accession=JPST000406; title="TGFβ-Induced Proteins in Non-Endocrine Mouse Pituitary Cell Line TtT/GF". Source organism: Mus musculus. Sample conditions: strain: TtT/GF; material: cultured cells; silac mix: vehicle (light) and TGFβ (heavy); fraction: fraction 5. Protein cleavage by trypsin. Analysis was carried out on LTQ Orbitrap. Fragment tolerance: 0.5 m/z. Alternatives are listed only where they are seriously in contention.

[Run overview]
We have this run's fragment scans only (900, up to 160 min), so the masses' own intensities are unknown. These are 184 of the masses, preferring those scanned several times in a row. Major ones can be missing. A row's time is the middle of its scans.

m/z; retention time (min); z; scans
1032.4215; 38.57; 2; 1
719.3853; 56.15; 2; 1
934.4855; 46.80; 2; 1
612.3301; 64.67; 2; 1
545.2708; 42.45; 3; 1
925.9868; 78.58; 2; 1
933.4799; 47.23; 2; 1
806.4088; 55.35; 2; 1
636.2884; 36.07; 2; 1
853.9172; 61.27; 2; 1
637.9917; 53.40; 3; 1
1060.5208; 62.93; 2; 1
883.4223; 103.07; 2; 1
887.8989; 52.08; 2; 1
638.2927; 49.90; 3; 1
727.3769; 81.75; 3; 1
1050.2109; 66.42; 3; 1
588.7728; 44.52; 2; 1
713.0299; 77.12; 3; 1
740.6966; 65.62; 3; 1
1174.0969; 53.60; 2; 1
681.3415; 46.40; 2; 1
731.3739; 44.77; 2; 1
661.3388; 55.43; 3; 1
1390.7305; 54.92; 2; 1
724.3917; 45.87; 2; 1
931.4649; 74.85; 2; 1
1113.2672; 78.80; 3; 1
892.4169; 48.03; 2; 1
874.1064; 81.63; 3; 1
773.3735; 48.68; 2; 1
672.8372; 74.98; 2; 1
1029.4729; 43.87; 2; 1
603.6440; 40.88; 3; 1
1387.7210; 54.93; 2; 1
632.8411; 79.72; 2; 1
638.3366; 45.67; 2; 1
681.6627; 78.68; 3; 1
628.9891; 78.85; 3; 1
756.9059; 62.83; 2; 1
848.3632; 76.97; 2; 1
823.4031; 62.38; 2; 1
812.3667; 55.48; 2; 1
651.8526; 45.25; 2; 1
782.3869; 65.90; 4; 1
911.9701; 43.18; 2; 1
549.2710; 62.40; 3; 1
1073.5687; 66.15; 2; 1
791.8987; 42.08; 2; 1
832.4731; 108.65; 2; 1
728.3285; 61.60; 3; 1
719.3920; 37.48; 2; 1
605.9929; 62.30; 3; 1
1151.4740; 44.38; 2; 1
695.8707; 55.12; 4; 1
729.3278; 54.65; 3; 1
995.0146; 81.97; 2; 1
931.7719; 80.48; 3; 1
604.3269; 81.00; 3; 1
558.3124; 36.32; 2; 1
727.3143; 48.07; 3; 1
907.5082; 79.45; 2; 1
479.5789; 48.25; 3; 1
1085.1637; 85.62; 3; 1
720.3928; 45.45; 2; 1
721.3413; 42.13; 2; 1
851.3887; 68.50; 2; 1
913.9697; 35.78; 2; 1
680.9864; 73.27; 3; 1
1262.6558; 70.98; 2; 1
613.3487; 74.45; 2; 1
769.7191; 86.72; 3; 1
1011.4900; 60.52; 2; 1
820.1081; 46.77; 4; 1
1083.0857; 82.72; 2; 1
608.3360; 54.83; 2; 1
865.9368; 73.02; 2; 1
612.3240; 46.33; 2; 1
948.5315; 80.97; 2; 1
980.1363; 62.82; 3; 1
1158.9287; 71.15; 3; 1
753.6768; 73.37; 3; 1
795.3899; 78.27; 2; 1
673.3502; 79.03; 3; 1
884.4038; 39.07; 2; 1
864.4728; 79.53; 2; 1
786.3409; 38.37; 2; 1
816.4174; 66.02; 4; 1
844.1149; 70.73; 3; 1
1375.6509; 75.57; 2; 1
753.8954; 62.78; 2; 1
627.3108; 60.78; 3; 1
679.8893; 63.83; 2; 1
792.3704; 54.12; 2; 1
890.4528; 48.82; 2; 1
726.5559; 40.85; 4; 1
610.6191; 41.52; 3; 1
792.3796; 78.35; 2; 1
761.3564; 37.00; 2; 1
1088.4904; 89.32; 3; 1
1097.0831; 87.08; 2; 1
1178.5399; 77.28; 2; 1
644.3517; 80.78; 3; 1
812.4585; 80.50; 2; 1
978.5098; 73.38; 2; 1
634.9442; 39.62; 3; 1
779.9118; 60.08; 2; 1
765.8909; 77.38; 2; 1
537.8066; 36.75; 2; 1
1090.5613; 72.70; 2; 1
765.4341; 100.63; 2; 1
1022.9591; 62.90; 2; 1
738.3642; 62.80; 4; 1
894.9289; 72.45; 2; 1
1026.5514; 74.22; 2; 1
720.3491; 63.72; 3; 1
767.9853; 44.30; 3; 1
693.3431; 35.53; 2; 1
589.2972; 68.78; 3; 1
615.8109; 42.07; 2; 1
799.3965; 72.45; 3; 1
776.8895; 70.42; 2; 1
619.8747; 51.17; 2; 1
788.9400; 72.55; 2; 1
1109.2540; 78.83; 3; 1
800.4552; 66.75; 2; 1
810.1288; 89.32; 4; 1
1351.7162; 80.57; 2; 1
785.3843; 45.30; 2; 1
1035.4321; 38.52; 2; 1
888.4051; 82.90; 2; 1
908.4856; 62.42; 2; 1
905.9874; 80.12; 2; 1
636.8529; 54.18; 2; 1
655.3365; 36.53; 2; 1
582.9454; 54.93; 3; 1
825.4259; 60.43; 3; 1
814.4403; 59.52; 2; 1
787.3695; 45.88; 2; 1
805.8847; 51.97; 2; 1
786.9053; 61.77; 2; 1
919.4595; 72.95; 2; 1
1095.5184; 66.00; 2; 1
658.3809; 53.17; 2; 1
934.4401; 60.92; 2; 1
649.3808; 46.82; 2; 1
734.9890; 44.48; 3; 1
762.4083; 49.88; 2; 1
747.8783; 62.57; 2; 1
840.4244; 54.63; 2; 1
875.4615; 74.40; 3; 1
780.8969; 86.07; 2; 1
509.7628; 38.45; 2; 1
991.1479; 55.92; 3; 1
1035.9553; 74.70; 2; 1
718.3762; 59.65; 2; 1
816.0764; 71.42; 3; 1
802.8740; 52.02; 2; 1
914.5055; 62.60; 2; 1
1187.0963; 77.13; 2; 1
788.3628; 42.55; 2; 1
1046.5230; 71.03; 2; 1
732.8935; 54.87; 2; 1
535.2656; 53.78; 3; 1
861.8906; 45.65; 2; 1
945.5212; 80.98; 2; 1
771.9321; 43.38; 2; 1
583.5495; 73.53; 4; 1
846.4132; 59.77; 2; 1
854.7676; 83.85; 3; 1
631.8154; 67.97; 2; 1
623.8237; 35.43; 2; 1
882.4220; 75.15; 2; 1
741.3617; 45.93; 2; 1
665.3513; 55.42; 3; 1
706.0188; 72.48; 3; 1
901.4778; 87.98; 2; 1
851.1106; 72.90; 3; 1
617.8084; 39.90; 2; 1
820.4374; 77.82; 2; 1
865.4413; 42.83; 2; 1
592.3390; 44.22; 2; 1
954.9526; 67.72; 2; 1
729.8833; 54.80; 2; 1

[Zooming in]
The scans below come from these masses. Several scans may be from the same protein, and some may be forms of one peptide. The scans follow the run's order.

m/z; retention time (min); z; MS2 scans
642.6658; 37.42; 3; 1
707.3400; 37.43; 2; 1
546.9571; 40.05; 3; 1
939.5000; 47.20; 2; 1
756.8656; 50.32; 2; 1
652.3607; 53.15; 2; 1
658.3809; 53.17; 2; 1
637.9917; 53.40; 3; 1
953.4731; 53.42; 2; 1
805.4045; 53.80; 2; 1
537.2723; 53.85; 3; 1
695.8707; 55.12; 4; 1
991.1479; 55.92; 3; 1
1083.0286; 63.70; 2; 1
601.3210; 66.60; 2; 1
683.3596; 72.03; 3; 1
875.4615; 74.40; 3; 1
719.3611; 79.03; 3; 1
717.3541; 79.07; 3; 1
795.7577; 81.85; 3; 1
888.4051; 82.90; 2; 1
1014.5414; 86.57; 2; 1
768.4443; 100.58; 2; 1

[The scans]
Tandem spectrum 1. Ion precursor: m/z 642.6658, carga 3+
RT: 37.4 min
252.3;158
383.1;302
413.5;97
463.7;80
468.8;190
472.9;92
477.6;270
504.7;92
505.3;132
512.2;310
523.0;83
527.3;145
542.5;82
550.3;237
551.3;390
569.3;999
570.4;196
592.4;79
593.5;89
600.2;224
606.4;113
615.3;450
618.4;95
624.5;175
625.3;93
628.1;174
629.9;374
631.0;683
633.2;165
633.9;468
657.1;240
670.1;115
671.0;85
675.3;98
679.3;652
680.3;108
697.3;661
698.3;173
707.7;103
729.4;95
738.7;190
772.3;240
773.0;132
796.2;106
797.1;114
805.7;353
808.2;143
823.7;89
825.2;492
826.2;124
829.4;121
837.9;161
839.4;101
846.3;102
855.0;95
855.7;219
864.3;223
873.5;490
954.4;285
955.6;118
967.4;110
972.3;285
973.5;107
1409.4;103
Best hit: GEK[+6.0201]GEPGGAGADGVPGK[+6.0201]DGPR[+6.0201], probability 55%
From: Collagen alpha-1(III) chain (Col3a1, P08121), if the peptide is right
Marked peaks: 569.3 y12²⁺ | 825.2 b19²⁺ | 873.5 b20²⁺ | 772.3 b9-NH3 | 738.7 b17²⁺ or y7 | 624.5 y14-H2O²⁺ or y6-NH3 | 633.2 y14²⁺ or a7 | 505.3 y10²⁺ | 846.3 b10

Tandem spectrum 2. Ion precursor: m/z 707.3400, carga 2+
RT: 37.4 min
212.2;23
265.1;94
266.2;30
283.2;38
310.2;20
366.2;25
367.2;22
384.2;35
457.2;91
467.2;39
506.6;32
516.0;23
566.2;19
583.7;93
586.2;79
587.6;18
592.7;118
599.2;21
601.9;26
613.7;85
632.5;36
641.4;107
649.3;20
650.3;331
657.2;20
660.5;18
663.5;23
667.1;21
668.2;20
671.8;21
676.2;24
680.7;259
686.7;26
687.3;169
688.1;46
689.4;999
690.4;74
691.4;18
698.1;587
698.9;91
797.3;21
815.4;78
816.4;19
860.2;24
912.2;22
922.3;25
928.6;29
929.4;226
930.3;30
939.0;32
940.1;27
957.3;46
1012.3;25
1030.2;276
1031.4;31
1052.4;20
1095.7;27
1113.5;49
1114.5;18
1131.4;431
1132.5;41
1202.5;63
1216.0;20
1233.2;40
Best hit: NPATTNQTEFER[+6.0201], probability 99%
From: Cyclin-dependent kinase 9 (Cdk9, Q99J95)
Marked peaks: 698.1 precursor-H2O²⁺ | 1131.4 y9 | 650.3 y11²⁺ | 929.4 y7 | 687.3 y5 | 592.7 y10-H2O²⁺ | 641.4 y11-H2O²⁺ | 265.1 b3-H2O | 457.2 y3 | 586.2 y4 | 815.4 y6 | 1202.5 y10 | 1113.5 y9-H2O | 957.3 b9 | 1132.5 y9+i | 467.2 b5-H2O | 283.2 b3 | 384.2 b4 | 930.3 y7+i | 601.9 y10²⁺ | 366.2 b4-H2O | 1012.3 y8-H2O | 797.3 y6-H2O | 599.2 b6 | 310.2 y2 | 816.4 y6+i

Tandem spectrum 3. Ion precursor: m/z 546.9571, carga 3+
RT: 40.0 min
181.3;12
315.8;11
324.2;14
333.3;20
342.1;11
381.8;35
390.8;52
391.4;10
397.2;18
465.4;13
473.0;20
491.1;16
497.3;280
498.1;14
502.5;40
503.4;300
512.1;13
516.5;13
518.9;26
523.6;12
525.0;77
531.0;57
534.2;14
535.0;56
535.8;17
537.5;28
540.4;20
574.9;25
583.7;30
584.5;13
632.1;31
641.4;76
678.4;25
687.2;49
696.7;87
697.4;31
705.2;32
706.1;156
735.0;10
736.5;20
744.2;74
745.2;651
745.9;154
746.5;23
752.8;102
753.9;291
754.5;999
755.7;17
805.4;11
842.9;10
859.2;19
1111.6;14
Best hit: MPEDGLSEDK[+6.0201]K[+6.0201]PFK[+6.0201], probability 99%
From: Caldesmon 1 (Cald1, E9QA16)
Marked peaks: 754.5 y13²⁺ | 503.4 y13³⁺ | 497.3 y13-H2O³⁺ | 706.1 y12²⁺ | 745.9 y13-NH3²⁺ or y13-H2O²⁺ | 696.7 y12-H2O²⁺ | 641.4 y11²⁺ | 744.2 b13²⁺ | 390.8 y6²⁺ | 583.7 y10²⁺ | 574.9 y10-H2O²⁺ | 473.0 b4

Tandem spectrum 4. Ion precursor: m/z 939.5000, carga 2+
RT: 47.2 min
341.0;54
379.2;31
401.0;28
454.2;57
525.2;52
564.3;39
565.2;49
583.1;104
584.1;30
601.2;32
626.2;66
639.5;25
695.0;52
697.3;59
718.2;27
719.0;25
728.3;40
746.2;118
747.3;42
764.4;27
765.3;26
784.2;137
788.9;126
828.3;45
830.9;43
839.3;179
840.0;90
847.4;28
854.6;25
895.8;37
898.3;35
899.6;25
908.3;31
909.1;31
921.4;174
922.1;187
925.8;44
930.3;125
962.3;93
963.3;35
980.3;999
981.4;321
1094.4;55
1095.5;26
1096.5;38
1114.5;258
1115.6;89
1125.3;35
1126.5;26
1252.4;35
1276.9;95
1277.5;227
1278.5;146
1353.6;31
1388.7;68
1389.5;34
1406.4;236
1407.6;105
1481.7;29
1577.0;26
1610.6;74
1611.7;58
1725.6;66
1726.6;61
Best hit: SLTGIEYK[+6.0201]PVSATGAEDK[+6.0201], probability 99%
From: Bifunctional glutamate/proline--tRNA ligase (Eprs1, Q8CGC7)
Marked peaks: 980.3 y10 | 981.4 y10+i | 1114.5 y11 | 1406.4 y13 | 1277.5 y12 | 839.3 y16²⁺ | 1278.5 y12+i | 784.2 y8 | 788.9 y15²⁺ | 930.3 precursor-H2O²⁺ | 746.2 b7-H2O | 1407.6 y13+i | 583.1 b6-H2O | 962.3 y10-H2O | 1115.6 y11+i | 1610.6 b16 | 1388.7 y13-H2O | 1725.6 b17 | 626.2 y6 | 1726.6 b17+i | 697.3 y7 | 1611.7 b16+i | 454.2 b5-H2O | 1094.4 b10 | 341.0 b4-H2O | 525.2 y5 | 747.3 b7-H2O+i | 1096.5 y11-H2O | 895.8 y17²⁺ | 1252.4 b12 | 898.3 b8 | 601.2 b6 | 1353.6 b13 | 584.1 b6-H2O+i | 1481.7 b15 | 1095.5 b10+i

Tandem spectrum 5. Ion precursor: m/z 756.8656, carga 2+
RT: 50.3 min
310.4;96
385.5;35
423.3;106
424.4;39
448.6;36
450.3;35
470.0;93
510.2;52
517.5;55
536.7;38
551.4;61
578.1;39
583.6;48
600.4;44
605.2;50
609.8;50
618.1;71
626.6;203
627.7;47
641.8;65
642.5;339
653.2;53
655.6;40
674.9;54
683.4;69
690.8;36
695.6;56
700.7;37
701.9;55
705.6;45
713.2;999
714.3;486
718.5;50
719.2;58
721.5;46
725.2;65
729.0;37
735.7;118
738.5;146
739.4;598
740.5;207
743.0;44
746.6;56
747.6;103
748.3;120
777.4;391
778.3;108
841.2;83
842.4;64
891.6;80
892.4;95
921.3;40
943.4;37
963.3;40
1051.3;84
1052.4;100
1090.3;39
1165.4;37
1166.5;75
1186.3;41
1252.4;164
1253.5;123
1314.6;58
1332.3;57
Best hit: FLSNC[+57.0215]NPEQLER[+6.0201], probability 99%
From: Small ribosomal subunit protein mS29 (Dap3, Q9ER88)
Marked peaks: 777.4 y6 | 1252.4 y10 | 1253.5 y10+i | 778.3 y6+i | 423.3 y3 | 310.4 y2 | 1051.3 y8 | 891.6 y7 | 683.4 y11²⁺ | 551.4 y4 | 719.2 b6-NH3 | 1314.6 b11-H2O | 605.2 b5-NH3 | 718.5 b6-H2O | 1090.3 b9 | 424.4 y3+i | 1165.4 y9

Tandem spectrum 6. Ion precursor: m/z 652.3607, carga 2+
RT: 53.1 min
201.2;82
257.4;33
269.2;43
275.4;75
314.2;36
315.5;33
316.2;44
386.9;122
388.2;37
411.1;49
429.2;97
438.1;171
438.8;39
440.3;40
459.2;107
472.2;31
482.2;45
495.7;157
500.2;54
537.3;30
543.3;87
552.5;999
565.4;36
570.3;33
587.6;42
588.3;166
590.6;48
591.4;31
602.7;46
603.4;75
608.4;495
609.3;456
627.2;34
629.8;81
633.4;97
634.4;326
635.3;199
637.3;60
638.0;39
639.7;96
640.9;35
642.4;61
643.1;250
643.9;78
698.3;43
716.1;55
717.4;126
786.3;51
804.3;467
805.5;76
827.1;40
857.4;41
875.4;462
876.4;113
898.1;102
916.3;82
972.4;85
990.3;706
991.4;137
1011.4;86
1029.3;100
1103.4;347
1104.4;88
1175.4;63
Best hit: SLLDASEEAIKK, probability 99%
From: Vinculin (Vcl, Q64727)
Marked peaks: 552.5 y10²⁺ | 990.3 y9 | 804.3 y7 | 875.4 y8 | 1103.4 y10 | 643.1 precursor-H2O²⁺ | 438.1 y8²⁺ | 588.3 y5 | 495.7 y9²⁺ | 991.4 y9+i | 717.4 y6 | 876.4 y8+i | 459.2 y4 | 1029.3 b10 | 429.2 b4 | 1104.4 y10+i | 543.3 y10-H2O²⁺ | 1011.4 b10-H2O | 972.4 y9-H2O | 916.3 b9 | 201.2 b2 | 805.5 y7+i | 716.1 b7 | 500.2 b5 | 786.3 y7-H2O | 411.1 b4-H2O | 482.2 b5-H2O | 698.3 b7-H2O | 857.4 y8-H2O | 388.2 y3 | 314.2 b3 | 472.2 a5

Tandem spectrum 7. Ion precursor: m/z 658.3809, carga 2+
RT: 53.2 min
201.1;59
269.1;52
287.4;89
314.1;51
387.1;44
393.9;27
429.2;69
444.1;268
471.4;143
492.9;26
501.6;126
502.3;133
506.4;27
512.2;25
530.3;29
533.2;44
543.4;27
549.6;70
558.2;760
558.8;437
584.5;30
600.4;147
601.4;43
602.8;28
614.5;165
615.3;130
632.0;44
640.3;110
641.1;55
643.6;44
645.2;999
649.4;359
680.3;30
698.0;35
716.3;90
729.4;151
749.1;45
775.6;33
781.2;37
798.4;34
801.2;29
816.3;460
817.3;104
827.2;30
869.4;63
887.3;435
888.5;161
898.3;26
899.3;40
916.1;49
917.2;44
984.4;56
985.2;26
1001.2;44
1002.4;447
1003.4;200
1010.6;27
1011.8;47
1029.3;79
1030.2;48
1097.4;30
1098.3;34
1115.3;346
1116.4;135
Compared with scan 6, this peptide measures about 12.04 Da heavier. The peaks in common include that scan's b2, b3, b4, b7 and b10. Shifted by that mass: scan 6's y4 to 471.4, y5 to 600.4, y6 to 729.4, y7 to 816.3, y8 to 887.3.
Best hit: SLLDASEEAIK[+6.0201]K[+6.0201], probability 99%
From: Vinculin (Vcl, Q64727)
Marked peaks: 558.2 y10²⁺ | 816.3 y7 | 1002.4 y9 | 887.3 y8 | 649.4 precursor-H2O²⁺ | 1115.3 y10 | 444.1 y8²⁺ | 1003.4 y9+i | 888.5 y8+i | 729.4 y6 | 600.4 y5 | 471.4 y4 | 1116.4 y10+i | 502.3 y9²⁺ | 817.3 y7+i | 716.3 b7 | 287.4 y2 | 1029.3 b10 | 429.2 b4 | 869.4 y8-H2O | 201.1 b2 | 984.4 y9-H2O | 269.1 y2-H2O | 314.1 b3 | 1030.2 b10+i | 601.4 y5+i | 798.4 y7-H2O | 827.2 b8-H2O | 1097.4 y10-H2O | 898.3 b9-H2O | 985.2 y9-H2O+i

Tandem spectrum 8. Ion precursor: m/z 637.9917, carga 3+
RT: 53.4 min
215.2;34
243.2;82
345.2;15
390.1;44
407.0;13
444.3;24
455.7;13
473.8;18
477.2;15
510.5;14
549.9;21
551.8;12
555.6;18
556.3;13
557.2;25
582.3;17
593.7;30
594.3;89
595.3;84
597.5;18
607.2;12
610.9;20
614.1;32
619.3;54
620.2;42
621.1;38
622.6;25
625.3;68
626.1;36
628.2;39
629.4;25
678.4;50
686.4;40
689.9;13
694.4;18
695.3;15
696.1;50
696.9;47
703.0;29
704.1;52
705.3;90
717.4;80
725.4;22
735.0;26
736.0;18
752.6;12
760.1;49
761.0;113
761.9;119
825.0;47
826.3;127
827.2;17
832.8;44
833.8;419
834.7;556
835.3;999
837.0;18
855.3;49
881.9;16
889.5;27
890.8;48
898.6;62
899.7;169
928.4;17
Best hit: IEFLQSHENQEIYQK[+6.0201], probability 99%
From: Importin subunit alpha-5 (Kpna1, Q60960) (or a close relative)
Marked peaks: 835.3 y13²⁺ | 899.7 y14²⁺ | 826.3 y13-H2O²⁺ | 761.9 y12²⁺ | 705.3 y11²⁺ | 594.3 y14-H2O³⁺ | 243.2 b2 | 678.4 b11²⁺ | 855.3 b7 | 390.1 b3 | 686.4 y5 | 215.2 a2 | 735.0 b12²⁺ | 557.2 y4 | 444.3 y3 | 549.9 b9²⁺

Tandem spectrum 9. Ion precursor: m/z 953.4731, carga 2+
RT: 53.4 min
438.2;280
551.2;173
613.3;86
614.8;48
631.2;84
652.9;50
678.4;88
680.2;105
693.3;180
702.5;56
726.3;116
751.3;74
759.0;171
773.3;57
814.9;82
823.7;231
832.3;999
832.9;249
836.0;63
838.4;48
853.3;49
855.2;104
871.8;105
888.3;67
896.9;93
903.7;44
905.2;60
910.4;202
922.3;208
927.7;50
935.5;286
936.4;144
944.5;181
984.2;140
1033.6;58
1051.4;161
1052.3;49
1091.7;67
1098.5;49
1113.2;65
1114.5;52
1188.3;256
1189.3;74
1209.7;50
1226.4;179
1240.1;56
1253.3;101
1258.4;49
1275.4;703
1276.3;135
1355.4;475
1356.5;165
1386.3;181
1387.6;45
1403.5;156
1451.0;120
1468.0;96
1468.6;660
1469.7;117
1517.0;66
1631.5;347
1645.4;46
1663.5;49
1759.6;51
Against scan 8, this peptide measures about 6.02 Da lighter. Recurring here: scan 8's b7 and b11²⁺. Moved by the same mass, divided by the ion's charge: that scan's y3 to 438.2, y4 to 551.2, y5 to 680.2, y12²⁺ to 759.0, y13²⁺ to 832.3.
Best hit: IEFLQSHENQEIYQK, probability 99%
From: Importin subunit alpha-5 (Kpna1, Q60960) (or a close relative)
Marked peaks: 832.3 y13²⁺ | 1275.4 y10 | 1468.6 b12 | 1355.4 b11 | 1631.5 b13 | 438.2 y3 | 1188.3 y9 | 922.3 y7 | 944.5 precursor-H2O²⁺ | 693.3 y11-H2O²⁺ | 1226.4 b10 | 551.2 y4 | 759.0 y12²⁺ | 1356.5 b11+i | 1051.4 y8 | 1403.5 y11 | 984.2 b8 | 1276.3 y10+i | 1469.7 b12+i | 680.2 y5 | 855.2 b7 | 896.9 y14²⁺ | 678.4 b11²⁺ | 613.3 b5-H2O | 631.2 b5 | 1189.3 y9+i | 905.2 y7-NH3 | 1759.6 b14 | 1258.4 y10-NH3 | 1098.5 b9 | 1052.3 y8+i

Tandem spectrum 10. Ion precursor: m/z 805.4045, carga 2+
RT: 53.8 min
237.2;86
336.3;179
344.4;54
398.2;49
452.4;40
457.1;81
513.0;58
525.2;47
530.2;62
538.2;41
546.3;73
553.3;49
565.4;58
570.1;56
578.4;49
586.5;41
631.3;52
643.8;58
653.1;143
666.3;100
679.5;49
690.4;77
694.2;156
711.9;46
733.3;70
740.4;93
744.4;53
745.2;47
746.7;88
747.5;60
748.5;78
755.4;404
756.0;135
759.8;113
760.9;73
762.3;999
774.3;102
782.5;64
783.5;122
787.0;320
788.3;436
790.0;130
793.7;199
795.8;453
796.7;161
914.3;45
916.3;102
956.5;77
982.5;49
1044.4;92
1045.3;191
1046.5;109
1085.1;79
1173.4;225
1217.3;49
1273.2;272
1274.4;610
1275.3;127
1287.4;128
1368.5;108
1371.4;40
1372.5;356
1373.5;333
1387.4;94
Best hit: VHVTQEDFEMAVAK[+6.0201], probability 99%
From: 26S proteasome regulatory subunit 8 (Psmc5, P62196)
Marked peaks: 1274.4 y11 | 1373.5 y12 | 1173.4 y10 | 1045.3 y9 | 694.2 b6 | 756.0 y13²⁺ | 1287.4 b11 | 1275.3 y11+i | 1046.5 y9+i | 1368.5 b12-H2O | 916.3 y8 | 666.3 a6 | 746.7 y13-H2O²⁺ | 525.2 y5

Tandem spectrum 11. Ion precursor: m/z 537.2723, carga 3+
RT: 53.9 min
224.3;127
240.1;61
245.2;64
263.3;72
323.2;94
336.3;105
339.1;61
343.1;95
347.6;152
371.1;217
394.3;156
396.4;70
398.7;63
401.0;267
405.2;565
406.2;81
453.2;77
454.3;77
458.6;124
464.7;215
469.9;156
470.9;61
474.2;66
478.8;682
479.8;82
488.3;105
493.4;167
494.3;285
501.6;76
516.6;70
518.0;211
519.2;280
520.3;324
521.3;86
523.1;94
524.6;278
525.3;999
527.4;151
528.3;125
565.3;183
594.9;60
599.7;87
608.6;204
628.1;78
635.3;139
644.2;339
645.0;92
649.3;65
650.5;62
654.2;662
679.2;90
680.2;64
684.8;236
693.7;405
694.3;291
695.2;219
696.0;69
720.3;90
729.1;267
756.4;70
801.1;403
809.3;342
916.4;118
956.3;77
Same neutral mass as scan 10, in a different charge state and at about the same time. Recurring here: that scan's b6, y5 and y8.
Best hit: VHVTQEDFEMAVAK[+6.0201], probability 99%
From: 26S proteasome regulatory subunit 8 (Psmc5, P62196)
Marked peaks: 525.3 y5 | 478.8 b8²⁺ | 654.2 y6 | 405.2 b7²⁺ | 693.7 b12²⁺ | 809.3 b7 | 644.2 b11²⁺ | 694.3 b6 | 401.0 y7²⁺ | 684.8 b12-H2O²⁺ | 608.6 b10²⁺ | 565.3 b5 | 394.3 y4 | 347.6 b6²⁺ | 635.3 b11-H2O²⁺ | 224.3 y2 | 458.6 y8²⁺ | 916.4 y8 | 336.3 b3 | 323.2 y3 | 523.1 y9²⁺ | 720.3 b13-H2O²⁺ | 599.7 b10-H2O²⁺ | 263.3 y5²⁺

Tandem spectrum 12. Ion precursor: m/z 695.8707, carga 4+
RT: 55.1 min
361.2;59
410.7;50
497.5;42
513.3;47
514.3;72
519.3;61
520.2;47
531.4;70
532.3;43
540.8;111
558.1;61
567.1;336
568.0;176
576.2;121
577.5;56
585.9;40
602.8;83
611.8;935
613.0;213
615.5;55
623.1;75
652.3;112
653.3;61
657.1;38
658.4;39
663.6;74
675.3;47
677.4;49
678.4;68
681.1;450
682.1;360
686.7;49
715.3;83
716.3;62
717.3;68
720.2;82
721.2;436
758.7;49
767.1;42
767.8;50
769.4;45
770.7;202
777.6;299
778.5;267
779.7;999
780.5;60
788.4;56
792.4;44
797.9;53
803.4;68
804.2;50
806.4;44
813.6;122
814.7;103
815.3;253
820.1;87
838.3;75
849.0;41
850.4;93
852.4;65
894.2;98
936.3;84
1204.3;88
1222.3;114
Best hit: LASVPAGGAVAVSAAPGSAAPAAGSAPAAAEEK[+6.0201], probability 90%
From: Large ribosomal subunit protein P2 (Rplp2, P99027)
Marked peaks: 779.7 y18²⁺ | 611.8 b15²⁺ | 721.2 y7 | 815.3 y19²⁺ | 770.7 y18-H2O²⁺ | 576.2 b14²⁺ | 1222.3 b15 | 540.8 b13²⁺ | 894.2 b11 or y21²⁺ | 936.3 y10 | 803.4 b20²⁺ | 767.8 b19²⁺ | 792.4 y8

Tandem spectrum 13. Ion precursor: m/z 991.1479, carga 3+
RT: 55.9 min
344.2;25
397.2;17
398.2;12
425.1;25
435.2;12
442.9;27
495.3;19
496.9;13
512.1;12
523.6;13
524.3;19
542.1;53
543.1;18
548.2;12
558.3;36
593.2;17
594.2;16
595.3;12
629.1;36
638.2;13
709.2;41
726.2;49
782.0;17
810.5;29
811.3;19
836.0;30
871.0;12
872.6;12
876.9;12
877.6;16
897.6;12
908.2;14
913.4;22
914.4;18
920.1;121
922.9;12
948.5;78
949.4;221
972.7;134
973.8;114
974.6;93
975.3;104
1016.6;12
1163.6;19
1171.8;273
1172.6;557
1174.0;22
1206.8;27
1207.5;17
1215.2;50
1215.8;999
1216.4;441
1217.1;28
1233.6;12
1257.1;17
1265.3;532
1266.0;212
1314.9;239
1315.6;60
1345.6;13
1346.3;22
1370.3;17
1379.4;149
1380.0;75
Best hit: TLEVVSPSQSVTGSAGHTPYYQSPTDEK[+6.0201], probability 99%
From: Microtubule-associated protein 1B (Map1b, P14873)
Marked peaks: 1215.8 y23²⁺ | 1265.3 y24²⁺ | 1216.4 y10-NH3 | 1171.8 y22²⁺ | 1314.9 y25²⁺ | 1379.4 y26²⁺ | 972.7 y18²⁺ | 920.1 y26³⁺ | 542.1 b5 | 726.2 b7 | 629.1 b6 | 442.9 b4 | 425.1 b4-H2O | 344.2 b3 | 913.4 a9 | 543.1 b5+i

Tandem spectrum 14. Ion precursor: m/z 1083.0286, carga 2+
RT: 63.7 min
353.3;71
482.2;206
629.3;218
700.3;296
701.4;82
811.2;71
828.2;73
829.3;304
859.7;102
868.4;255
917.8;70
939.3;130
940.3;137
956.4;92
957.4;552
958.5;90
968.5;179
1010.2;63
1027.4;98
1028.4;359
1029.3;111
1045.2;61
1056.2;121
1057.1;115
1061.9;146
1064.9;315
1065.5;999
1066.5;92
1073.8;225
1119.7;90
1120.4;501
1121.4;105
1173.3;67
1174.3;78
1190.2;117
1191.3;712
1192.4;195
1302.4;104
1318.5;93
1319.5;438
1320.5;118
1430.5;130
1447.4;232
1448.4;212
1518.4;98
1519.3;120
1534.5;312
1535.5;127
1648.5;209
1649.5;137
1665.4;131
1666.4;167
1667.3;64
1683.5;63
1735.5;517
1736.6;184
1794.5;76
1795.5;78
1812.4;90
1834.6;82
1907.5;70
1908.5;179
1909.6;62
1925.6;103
Best hit: QTTVSNSQQAYQEAFEISK[+6.0201], probability 99%
From: 14-3-3 protein beta/alpha (Ywhab, Q9CQV8)
Marked peaks: 1191.3 y10 | 957.4 y8 | 1735.5 y15 | 1120.4 y9 | 1319.5 y11 | 1028.4 b10-NH3 | 1534.5 y13 | 829.3 y7 | 700.3 y6 | 868.4 y15²⁺ | 1447.4 b13-H2O or y12 | 1073.8 precursor-H2O²⁺ | 629.3 y5 | 1648.5 y14 | 482.2 y4 | 1192.4 y10+i | 1736.6 y15+i | 968.5 y17²⁺ | 940.3 y8-NH3 | 1649.5 y14+i | 1430.5 y12-NH3 | 939.3 y8-H2O | 1535.5 y13+i | 1320.5 y11+i | 1190.2 b11-H2O | 1029.3 b10-NH3+i | 1121.4 y9+i | 1302.4 y11-NH3 | 1925.6 b17 | 1027.4 b10-H2O | 1318.5 b12-H2O | 956.4 b9-H2O | 1812.4 b16 | 958.5 y8+i | 1834.6 y16 | 701.4 y6+i | 1174.3 y10-NH3 | 1794.5 b16-H2O | 828.2 b8-H2O | 811.2 y7-H2O | 353.3 y3 | 917.8 y16²⁺ | 1907.5 b17-H2O | 1173.3 y10-H2O | 1683.5 b15 | 1045.2 b10

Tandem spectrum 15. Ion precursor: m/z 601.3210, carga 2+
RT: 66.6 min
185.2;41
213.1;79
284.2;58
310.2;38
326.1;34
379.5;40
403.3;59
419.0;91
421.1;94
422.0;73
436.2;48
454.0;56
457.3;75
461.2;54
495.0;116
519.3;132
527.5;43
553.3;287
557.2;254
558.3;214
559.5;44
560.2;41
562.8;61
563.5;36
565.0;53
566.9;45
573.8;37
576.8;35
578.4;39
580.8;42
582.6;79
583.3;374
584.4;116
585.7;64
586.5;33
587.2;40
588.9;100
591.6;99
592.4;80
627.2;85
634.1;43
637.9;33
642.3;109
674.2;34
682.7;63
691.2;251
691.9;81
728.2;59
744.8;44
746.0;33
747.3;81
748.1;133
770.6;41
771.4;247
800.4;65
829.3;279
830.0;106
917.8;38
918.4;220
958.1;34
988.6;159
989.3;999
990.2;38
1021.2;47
Best hit: IVAFENAFER[+6.0201], probability 99%
From: General vesicular transport factor p115 (Uso1, Q9Z1Z0)
Marked peaks: 989.3 y8 | 771.4 y6 | 918.4 y7 | 642.3 y5 | 213.1 b2 | 457.3 y3 | 403.3 a4 | 284.2 b3 | 560.2 b5 | 185.2 a2 | 990.2 y8+i | 310.2 y2 | 674.2 b6

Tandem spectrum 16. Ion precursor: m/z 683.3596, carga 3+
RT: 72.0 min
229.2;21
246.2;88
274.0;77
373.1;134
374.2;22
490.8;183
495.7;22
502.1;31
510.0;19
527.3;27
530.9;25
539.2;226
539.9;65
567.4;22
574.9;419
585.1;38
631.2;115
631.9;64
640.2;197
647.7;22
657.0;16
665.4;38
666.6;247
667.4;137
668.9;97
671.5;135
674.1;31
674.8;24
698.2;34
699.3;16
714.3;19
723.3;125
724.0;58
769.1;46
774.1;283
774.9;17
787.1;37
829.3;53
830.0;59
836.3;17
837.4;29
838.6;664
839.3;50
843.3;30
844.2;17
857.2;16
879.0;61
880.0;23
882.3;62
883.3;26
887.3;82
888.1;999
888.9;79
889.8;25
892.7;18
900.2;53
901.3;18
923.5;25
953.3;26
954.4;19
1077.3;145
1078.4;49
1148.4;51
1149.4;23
Best hit: C[+57.0215]LVETLALAPHEEYIQR[+6.0201], probability 99%
From: Protein O-mannosyl-transferase TMTC3 (Tmtc3, Q8BRH0)
Marked peaks: 888.1 y15²⁺ | 838.6 y14²⁺ | 574.9 y9²⁺ | 774.1 y13²⁺ | 666.6 y11²⁺ | 539.2 y8²⁺ | 490.8 y7²⁺ | 1077.3 y8 | 373.1 b3 | 723.3 y12²⁺ or b13-H2O²⁺ | 631.2 y10²⁺ | 246.2 a2 | 274.0 b2 | 1148.4 y9 | 1078.4 y8+i | 698.2 b6-H2O | 502.1 b4 | 843.3 y6 | 1149.4 y9+i | 374.2 b3+i | 714.3 y5 | 844.2 y6+i | 699.3 b6-H2O+i

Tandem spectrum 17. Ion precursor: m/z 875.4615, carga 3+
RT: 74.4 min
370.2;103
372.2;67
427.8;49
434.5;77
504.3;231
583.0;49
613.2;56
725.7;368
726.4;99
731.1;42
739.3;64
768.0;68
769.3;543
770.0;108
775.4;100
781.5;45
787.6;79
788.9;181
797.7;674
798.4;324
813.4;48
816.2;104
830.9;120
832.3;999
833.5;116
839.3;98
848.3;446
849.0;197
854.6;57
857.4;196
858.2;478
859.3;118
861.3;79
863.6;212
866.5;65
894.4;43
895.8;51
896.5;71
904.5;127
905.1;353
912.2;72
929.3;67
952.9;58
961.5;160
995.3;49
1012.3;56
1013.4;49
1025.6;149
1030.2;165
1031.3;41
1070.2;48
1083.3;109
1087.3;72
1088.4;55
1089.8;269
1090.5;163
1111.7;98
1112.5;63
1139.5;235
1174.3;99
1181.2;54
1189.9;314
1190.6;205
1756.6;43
Best hit: NMTVEQLLTGSPTSPTVEPEK[+6.0201]PTR[+6.0201], probability 99%
From: (E3-independent) E2 ubiquitin-conjugating enzyme UBE2O (Ube2o, Q6ZPJ3)
Marked peaks: 797.7 y15²⁺ | 769.3 y14²⁺ | 848.3 y16²⁺ | 725.7 y13²⁺ | 905.1 y17²⁺ | 1189.9 y22²⁺ | 1089.8 y20²⁺ | 1139.5 y21²⁺ | 788.9 y15-H2O²⁺ | 961.5 y18²⁺ | 1025.6 y19²⁺ | 816.2 b7 | 370.2 y6²⁺ | 1087.3 b10 | 739.3 y6 | 1088.4 b10+i | 1181.2 y22-H2O²⁺

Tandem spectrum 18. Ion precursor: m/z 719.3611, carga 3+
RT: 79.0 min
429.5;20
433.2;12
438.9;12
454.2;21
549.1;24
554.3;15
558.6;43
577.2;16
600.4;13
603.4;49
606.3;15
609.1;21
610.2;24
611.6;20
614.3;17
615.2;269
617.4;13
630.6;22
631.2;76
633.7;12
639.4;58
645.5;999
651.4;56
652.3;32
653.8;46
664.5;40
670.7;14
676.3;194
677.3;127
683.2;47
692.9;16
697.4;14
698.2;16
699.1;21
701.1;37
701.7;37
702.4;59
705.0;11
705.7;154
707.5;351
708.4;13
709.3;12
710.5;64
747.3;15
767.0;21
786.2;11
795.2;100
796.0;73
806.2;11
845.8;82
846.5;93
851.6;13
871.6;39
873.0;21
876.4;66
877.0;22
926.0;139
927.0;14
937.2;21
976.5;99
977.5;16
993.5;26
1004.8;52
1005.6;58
Best hit: FGTC[+57.0215]TGILTSLEEHSEQLK[+6.0201], probability 99%
From: D-glutamate cyclase, mitochondrial (Dglucy, Q8BH86)
Marked peaks: 705.7 b13²⁺ | 926.0 y16²⁺ | 795.2 y14²⁺ | 976.5 y17²⁺ | 845.8 y15²⁺ | 876.4 y7 | 710.5 y12²⁺ | 1005.6 y8 | 603.4 y10²⁺ | 653.8 y11²⁺ | 767.0 y13²⁺

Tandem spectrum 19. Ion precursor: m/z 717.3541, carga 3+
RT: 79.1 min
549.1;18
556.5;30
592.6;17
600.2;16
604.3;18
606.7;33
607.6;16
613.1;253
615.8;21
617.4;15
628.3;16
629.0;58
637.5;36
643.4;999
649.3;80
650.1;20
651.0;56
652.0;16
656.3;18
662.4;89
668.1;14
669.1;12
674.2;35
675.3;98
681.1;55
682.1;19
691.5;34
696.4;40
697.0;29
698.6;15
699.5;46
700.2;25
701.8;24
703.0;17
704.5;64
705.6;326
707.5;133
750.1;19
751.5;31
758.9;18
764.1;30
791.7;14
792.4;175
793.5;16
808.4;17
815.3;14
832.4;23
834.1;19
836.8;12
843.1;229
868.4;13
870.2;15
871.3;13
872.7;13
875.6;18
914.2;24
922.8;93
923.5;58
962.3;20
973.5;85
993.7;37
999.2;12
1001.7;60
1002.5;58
Relative to scan 18, the neutral mass is about 6.02 Da lighter. Recurring here: that scan's b13²⁺. Moved by the same mass, divided by the ion's charge: that scan's y11²⁺ to 651.0, y12²⁺ to 707.5, y13²⁺ to 764.1, y14²⁺ to 792.4, y15²⁺ to 843.1.
Best hit: FGTC[+57.0215]TGILTSLEEHSEQLK, probability 99%
From: D-glutamate cyclase, mitochondrial (Dglucy, Q8BH86)
Marked peaks: 643.4 y17-H2O³⁺ | 705.6 b13²⁺ | 843.1 y15²⁺ | 792.4 y14²⁺ | 707.5 y12²⁺ | 922.8 y16²⁺ | 973.5 y17²⁺ | 651.0 y11²⁺ | 764.1 y13²⁺ | 832.4 b8-H2O

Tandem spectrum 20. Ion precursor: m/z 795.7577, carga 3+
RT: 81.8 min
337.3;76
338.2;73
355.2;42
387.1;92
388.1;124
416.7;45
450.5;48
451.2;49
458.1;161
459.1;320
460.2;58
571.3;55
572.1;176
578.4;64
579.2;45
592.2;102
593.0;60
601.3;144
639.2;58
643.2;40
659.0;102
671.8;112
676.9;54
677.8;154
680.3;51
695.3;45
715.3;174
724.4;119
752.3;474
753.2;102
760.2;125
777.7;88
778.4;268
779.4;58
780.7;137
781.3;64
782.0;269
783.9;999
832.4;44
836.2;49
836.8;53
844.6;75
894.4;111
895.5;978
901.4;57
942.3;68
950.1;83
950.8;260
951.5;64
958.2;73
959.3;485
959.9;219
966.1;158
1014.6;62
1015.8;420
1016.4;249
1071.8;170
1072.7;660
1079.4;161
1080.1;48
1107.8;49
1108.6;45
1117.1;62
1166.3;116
Best hit: QLLLQTQLMDQLQHEEVQGK[+6.0201], probability 99%
From: Golgin subfamily A member 2 (Golga2, Q921M4)
Marked peaks: 895.5 y15²⁺ | 1072.7 y18²⁺ | 959.3 y16²⁺ | 1015.8 b17-H2O²⁺ or y17²⁺ | 715.3 y12-H2O²⁺ or y18³⁺ | 966.1 b16-H2O²⁺ | 677.8 y17³⁺ | 601.3 y10²⁺ | 780.7 y13²⁺ | 724.4 y12²⁺ | 659.0 y11²⁺ | 777.7 b13²⁺ | 337.3 b3-H2O | 578.4 b5-H2O | 1117.1 b19²⁺ | 695.3 y6 | 416.7 y7²⁺ | 832.4 y7 | 355.2 b3

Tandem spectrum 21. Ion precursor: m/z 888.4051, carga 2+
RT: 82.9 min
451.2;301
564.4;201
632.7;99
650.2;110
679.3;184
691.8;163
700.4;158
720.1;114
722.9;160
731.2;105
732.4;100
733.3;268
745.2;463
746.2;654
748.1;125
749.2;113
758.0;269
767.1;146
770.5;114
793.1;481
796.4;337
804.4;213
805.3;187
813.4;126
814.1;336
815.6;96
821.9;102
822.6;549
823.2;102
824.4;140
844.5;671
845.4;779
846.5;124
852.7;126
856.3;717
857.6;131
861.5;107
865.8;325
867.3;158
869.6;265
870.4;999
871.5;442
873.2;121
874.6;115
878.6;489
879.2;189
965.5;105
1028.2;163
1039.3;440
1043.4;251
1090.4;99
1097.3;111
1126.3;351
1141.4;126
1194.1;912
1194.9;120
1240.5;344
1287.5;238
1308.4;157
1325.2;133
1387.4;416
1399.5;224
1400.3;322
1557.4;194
Best hit: no confident match

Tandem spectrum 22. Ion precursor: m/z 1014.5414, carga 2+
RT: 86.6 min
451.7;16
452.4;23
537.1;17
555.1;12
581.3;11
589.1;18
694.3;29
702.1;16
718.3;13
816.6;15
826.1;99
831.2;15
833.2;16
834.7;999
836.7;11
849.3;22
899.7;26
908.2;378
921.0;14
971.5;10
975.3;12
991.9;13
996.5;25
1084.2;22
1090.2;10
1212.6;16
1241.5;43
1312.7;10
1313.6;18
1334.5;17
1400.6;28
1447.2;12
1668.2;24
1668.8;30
Best hit: VLFPGNSTQYNILEGLEK[+6.0201], probability 99%
From: Microtubule-associated protein 1B (Map1b, P14873)
Marked peaks: 834.7 y15²⁺ | 908.2 y16²⁺ | 826.1 y15-H2O²⁺ | 1668.8 y15 | 694.3 y6 | 1400.6 y12 | 452.4 y4

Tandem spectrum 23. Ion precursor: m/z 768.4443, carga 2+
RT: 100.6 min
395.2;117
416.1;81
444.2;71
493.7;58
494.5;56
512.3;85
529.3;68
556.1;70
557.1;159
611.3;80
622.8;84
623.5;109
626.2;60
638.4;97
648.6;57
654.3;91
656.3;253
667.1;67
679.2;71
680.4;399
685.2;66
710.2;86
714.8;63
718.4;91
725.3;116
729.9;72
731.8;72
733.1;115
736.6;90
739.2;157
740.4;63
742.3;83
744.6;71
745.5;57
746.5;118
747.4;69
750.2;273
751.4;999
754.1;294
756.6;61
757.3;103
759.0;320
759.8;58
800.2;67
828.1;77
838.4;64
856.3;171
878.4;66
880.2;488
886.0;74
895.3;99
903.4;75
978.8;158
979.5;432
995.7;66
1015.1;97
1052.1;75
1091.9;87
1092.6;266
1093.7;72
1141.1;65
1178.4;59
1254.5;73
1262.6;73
Best hit: WSGLLVTVGEVLEK[+6.0201], probability 99%
From: Protein PRRC1 (Prrc1, Q3UPH1)
Marked peaks: 880.2 y8 | 979.5 y9 | 680.4 y6 | 759.0 precursor-H2O²⁺ | 1092.6 y10 | 656.3 b6 | 856.3 b8 | 557.1 b5 | 395.2 y3 | 623.5 y5 | 757.3 b7 | 895.3 b9-H2O | 638.4 b6-H2O | 416.1 a4 | 1262.6 y12 | 1254.5 b12 | 1093.7 y10+i | 444.2 b4 | 529.3 a5 | 838.4 b8-H2O

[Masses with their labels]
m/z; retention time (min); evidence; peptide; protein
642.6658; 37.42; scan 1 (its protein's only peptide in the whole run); GEK[+6.0201]GEPGGAGADGVPGK[+6.0201]DGPR[+6.0201] (uncertain); Col3a1, if the peptide is right (rests on one peptide)
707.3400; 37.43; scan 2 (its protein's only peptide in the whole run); NPATTNQTEFER[+6.0201]; Cdk9 (rests on one peptide)
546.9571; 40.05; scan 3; MPEDGLSEDK[+6.0201]K[+6.0201]PFK[+6.0201]; Cald1
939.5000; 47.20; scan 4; SLTGIEYK[+6.0201]PVSATGAEDK[+6.0201]; Eprs1
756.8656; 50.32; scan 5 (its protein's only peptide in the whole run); FLSNC[+57.0215]NPEQLER[+6.0201]; Dap3 (rests on one peptide)
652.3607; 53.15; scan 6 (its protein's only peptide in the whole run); SLLDASEEAIKK; Vcl (rests on one peptide)
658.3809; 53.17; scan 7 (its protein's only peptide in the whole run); SLLDASEEAIK[+6.0201]K[+6.0201]; Vcl (rests on one peptide)
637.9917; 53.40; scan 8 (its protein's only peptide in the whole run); IEFLQSHENQEIYQK[+6.0201]; Kpna1 (or a close relative) (rests on one peptide)
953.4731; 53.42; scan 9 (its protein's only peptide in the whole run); IEFLQSHENQEIYQK; Kpna1 (or a close relative) (rests on one peptide)
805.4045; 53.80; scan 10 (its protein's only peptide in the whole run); VHVTQEDFEMAVAK[+6.0201]; Psmc5 (rests on one peptide)
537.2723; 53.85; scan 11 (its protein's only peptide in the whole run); VHVTQEDFEMAVAK[+6.0201]; Psmc5 (rests on one peptide)
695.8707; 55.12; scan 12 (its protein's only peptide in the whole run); LASVPAGGAVAVSAAPGSAAPAAGSAPAAAEEK[+6.0201]; Rplp2 (rests on one peptide)
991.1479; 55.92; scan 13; TLEVVSPSQSVTGSAGHTPYYQSPTDEK[+6.0201]; Map1b
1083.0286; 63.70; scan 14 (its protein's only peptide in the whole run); QTTVSNSQQAYQEAFEISK[+6.0201]; Ywhab (rests on one peptide)
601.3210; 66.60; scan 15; IVAFENAFER[+6.0201]; Uso1
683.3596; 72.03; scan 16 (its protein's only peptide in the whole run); C[+57.0215]LVETLALAPHEEYIQR[+6.0201]; Tmtc3 (rests on one peptide)
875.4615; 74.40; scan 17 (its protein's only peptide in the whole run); NMTVEQLLTGSPTSPTVEPEK[+6.0201]PTR[+6.0201]; Ube2o (rests on one peptide)
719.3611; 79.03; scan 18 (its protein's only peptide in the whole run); FGTC[+57.0215]TGILTSLEEHSEQLK[+6.0201]; Dglucy (rests on one peptide)
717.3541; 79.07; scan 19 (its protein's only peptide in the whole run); FGTC[+57.0215]TGILTSLEEHSEQLK; Dglucy (rests on one peptide)
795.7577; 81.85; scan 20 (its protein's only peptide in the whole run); QLLLQTQLMDQLQHEEVQGK[+6.0201]; Golga2 (rests on one peptide)
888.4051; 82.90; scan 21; unlabelled; -
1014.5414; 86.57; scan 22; VLFPGNSTQYNILEGLEK[+6.0201]; Map1b
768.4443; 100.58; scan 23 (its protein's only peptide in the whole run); WSGLLVTVGEVLEK[+6.0201]; Prrc1 (rests on one peptide)

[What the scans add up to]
- Scans 13 and 22: 2 peptides of Microtubule-associated protein 1B (Map1b, P14873). These scans cover residues 487-504 and 1312-1339 of its 2464 residues.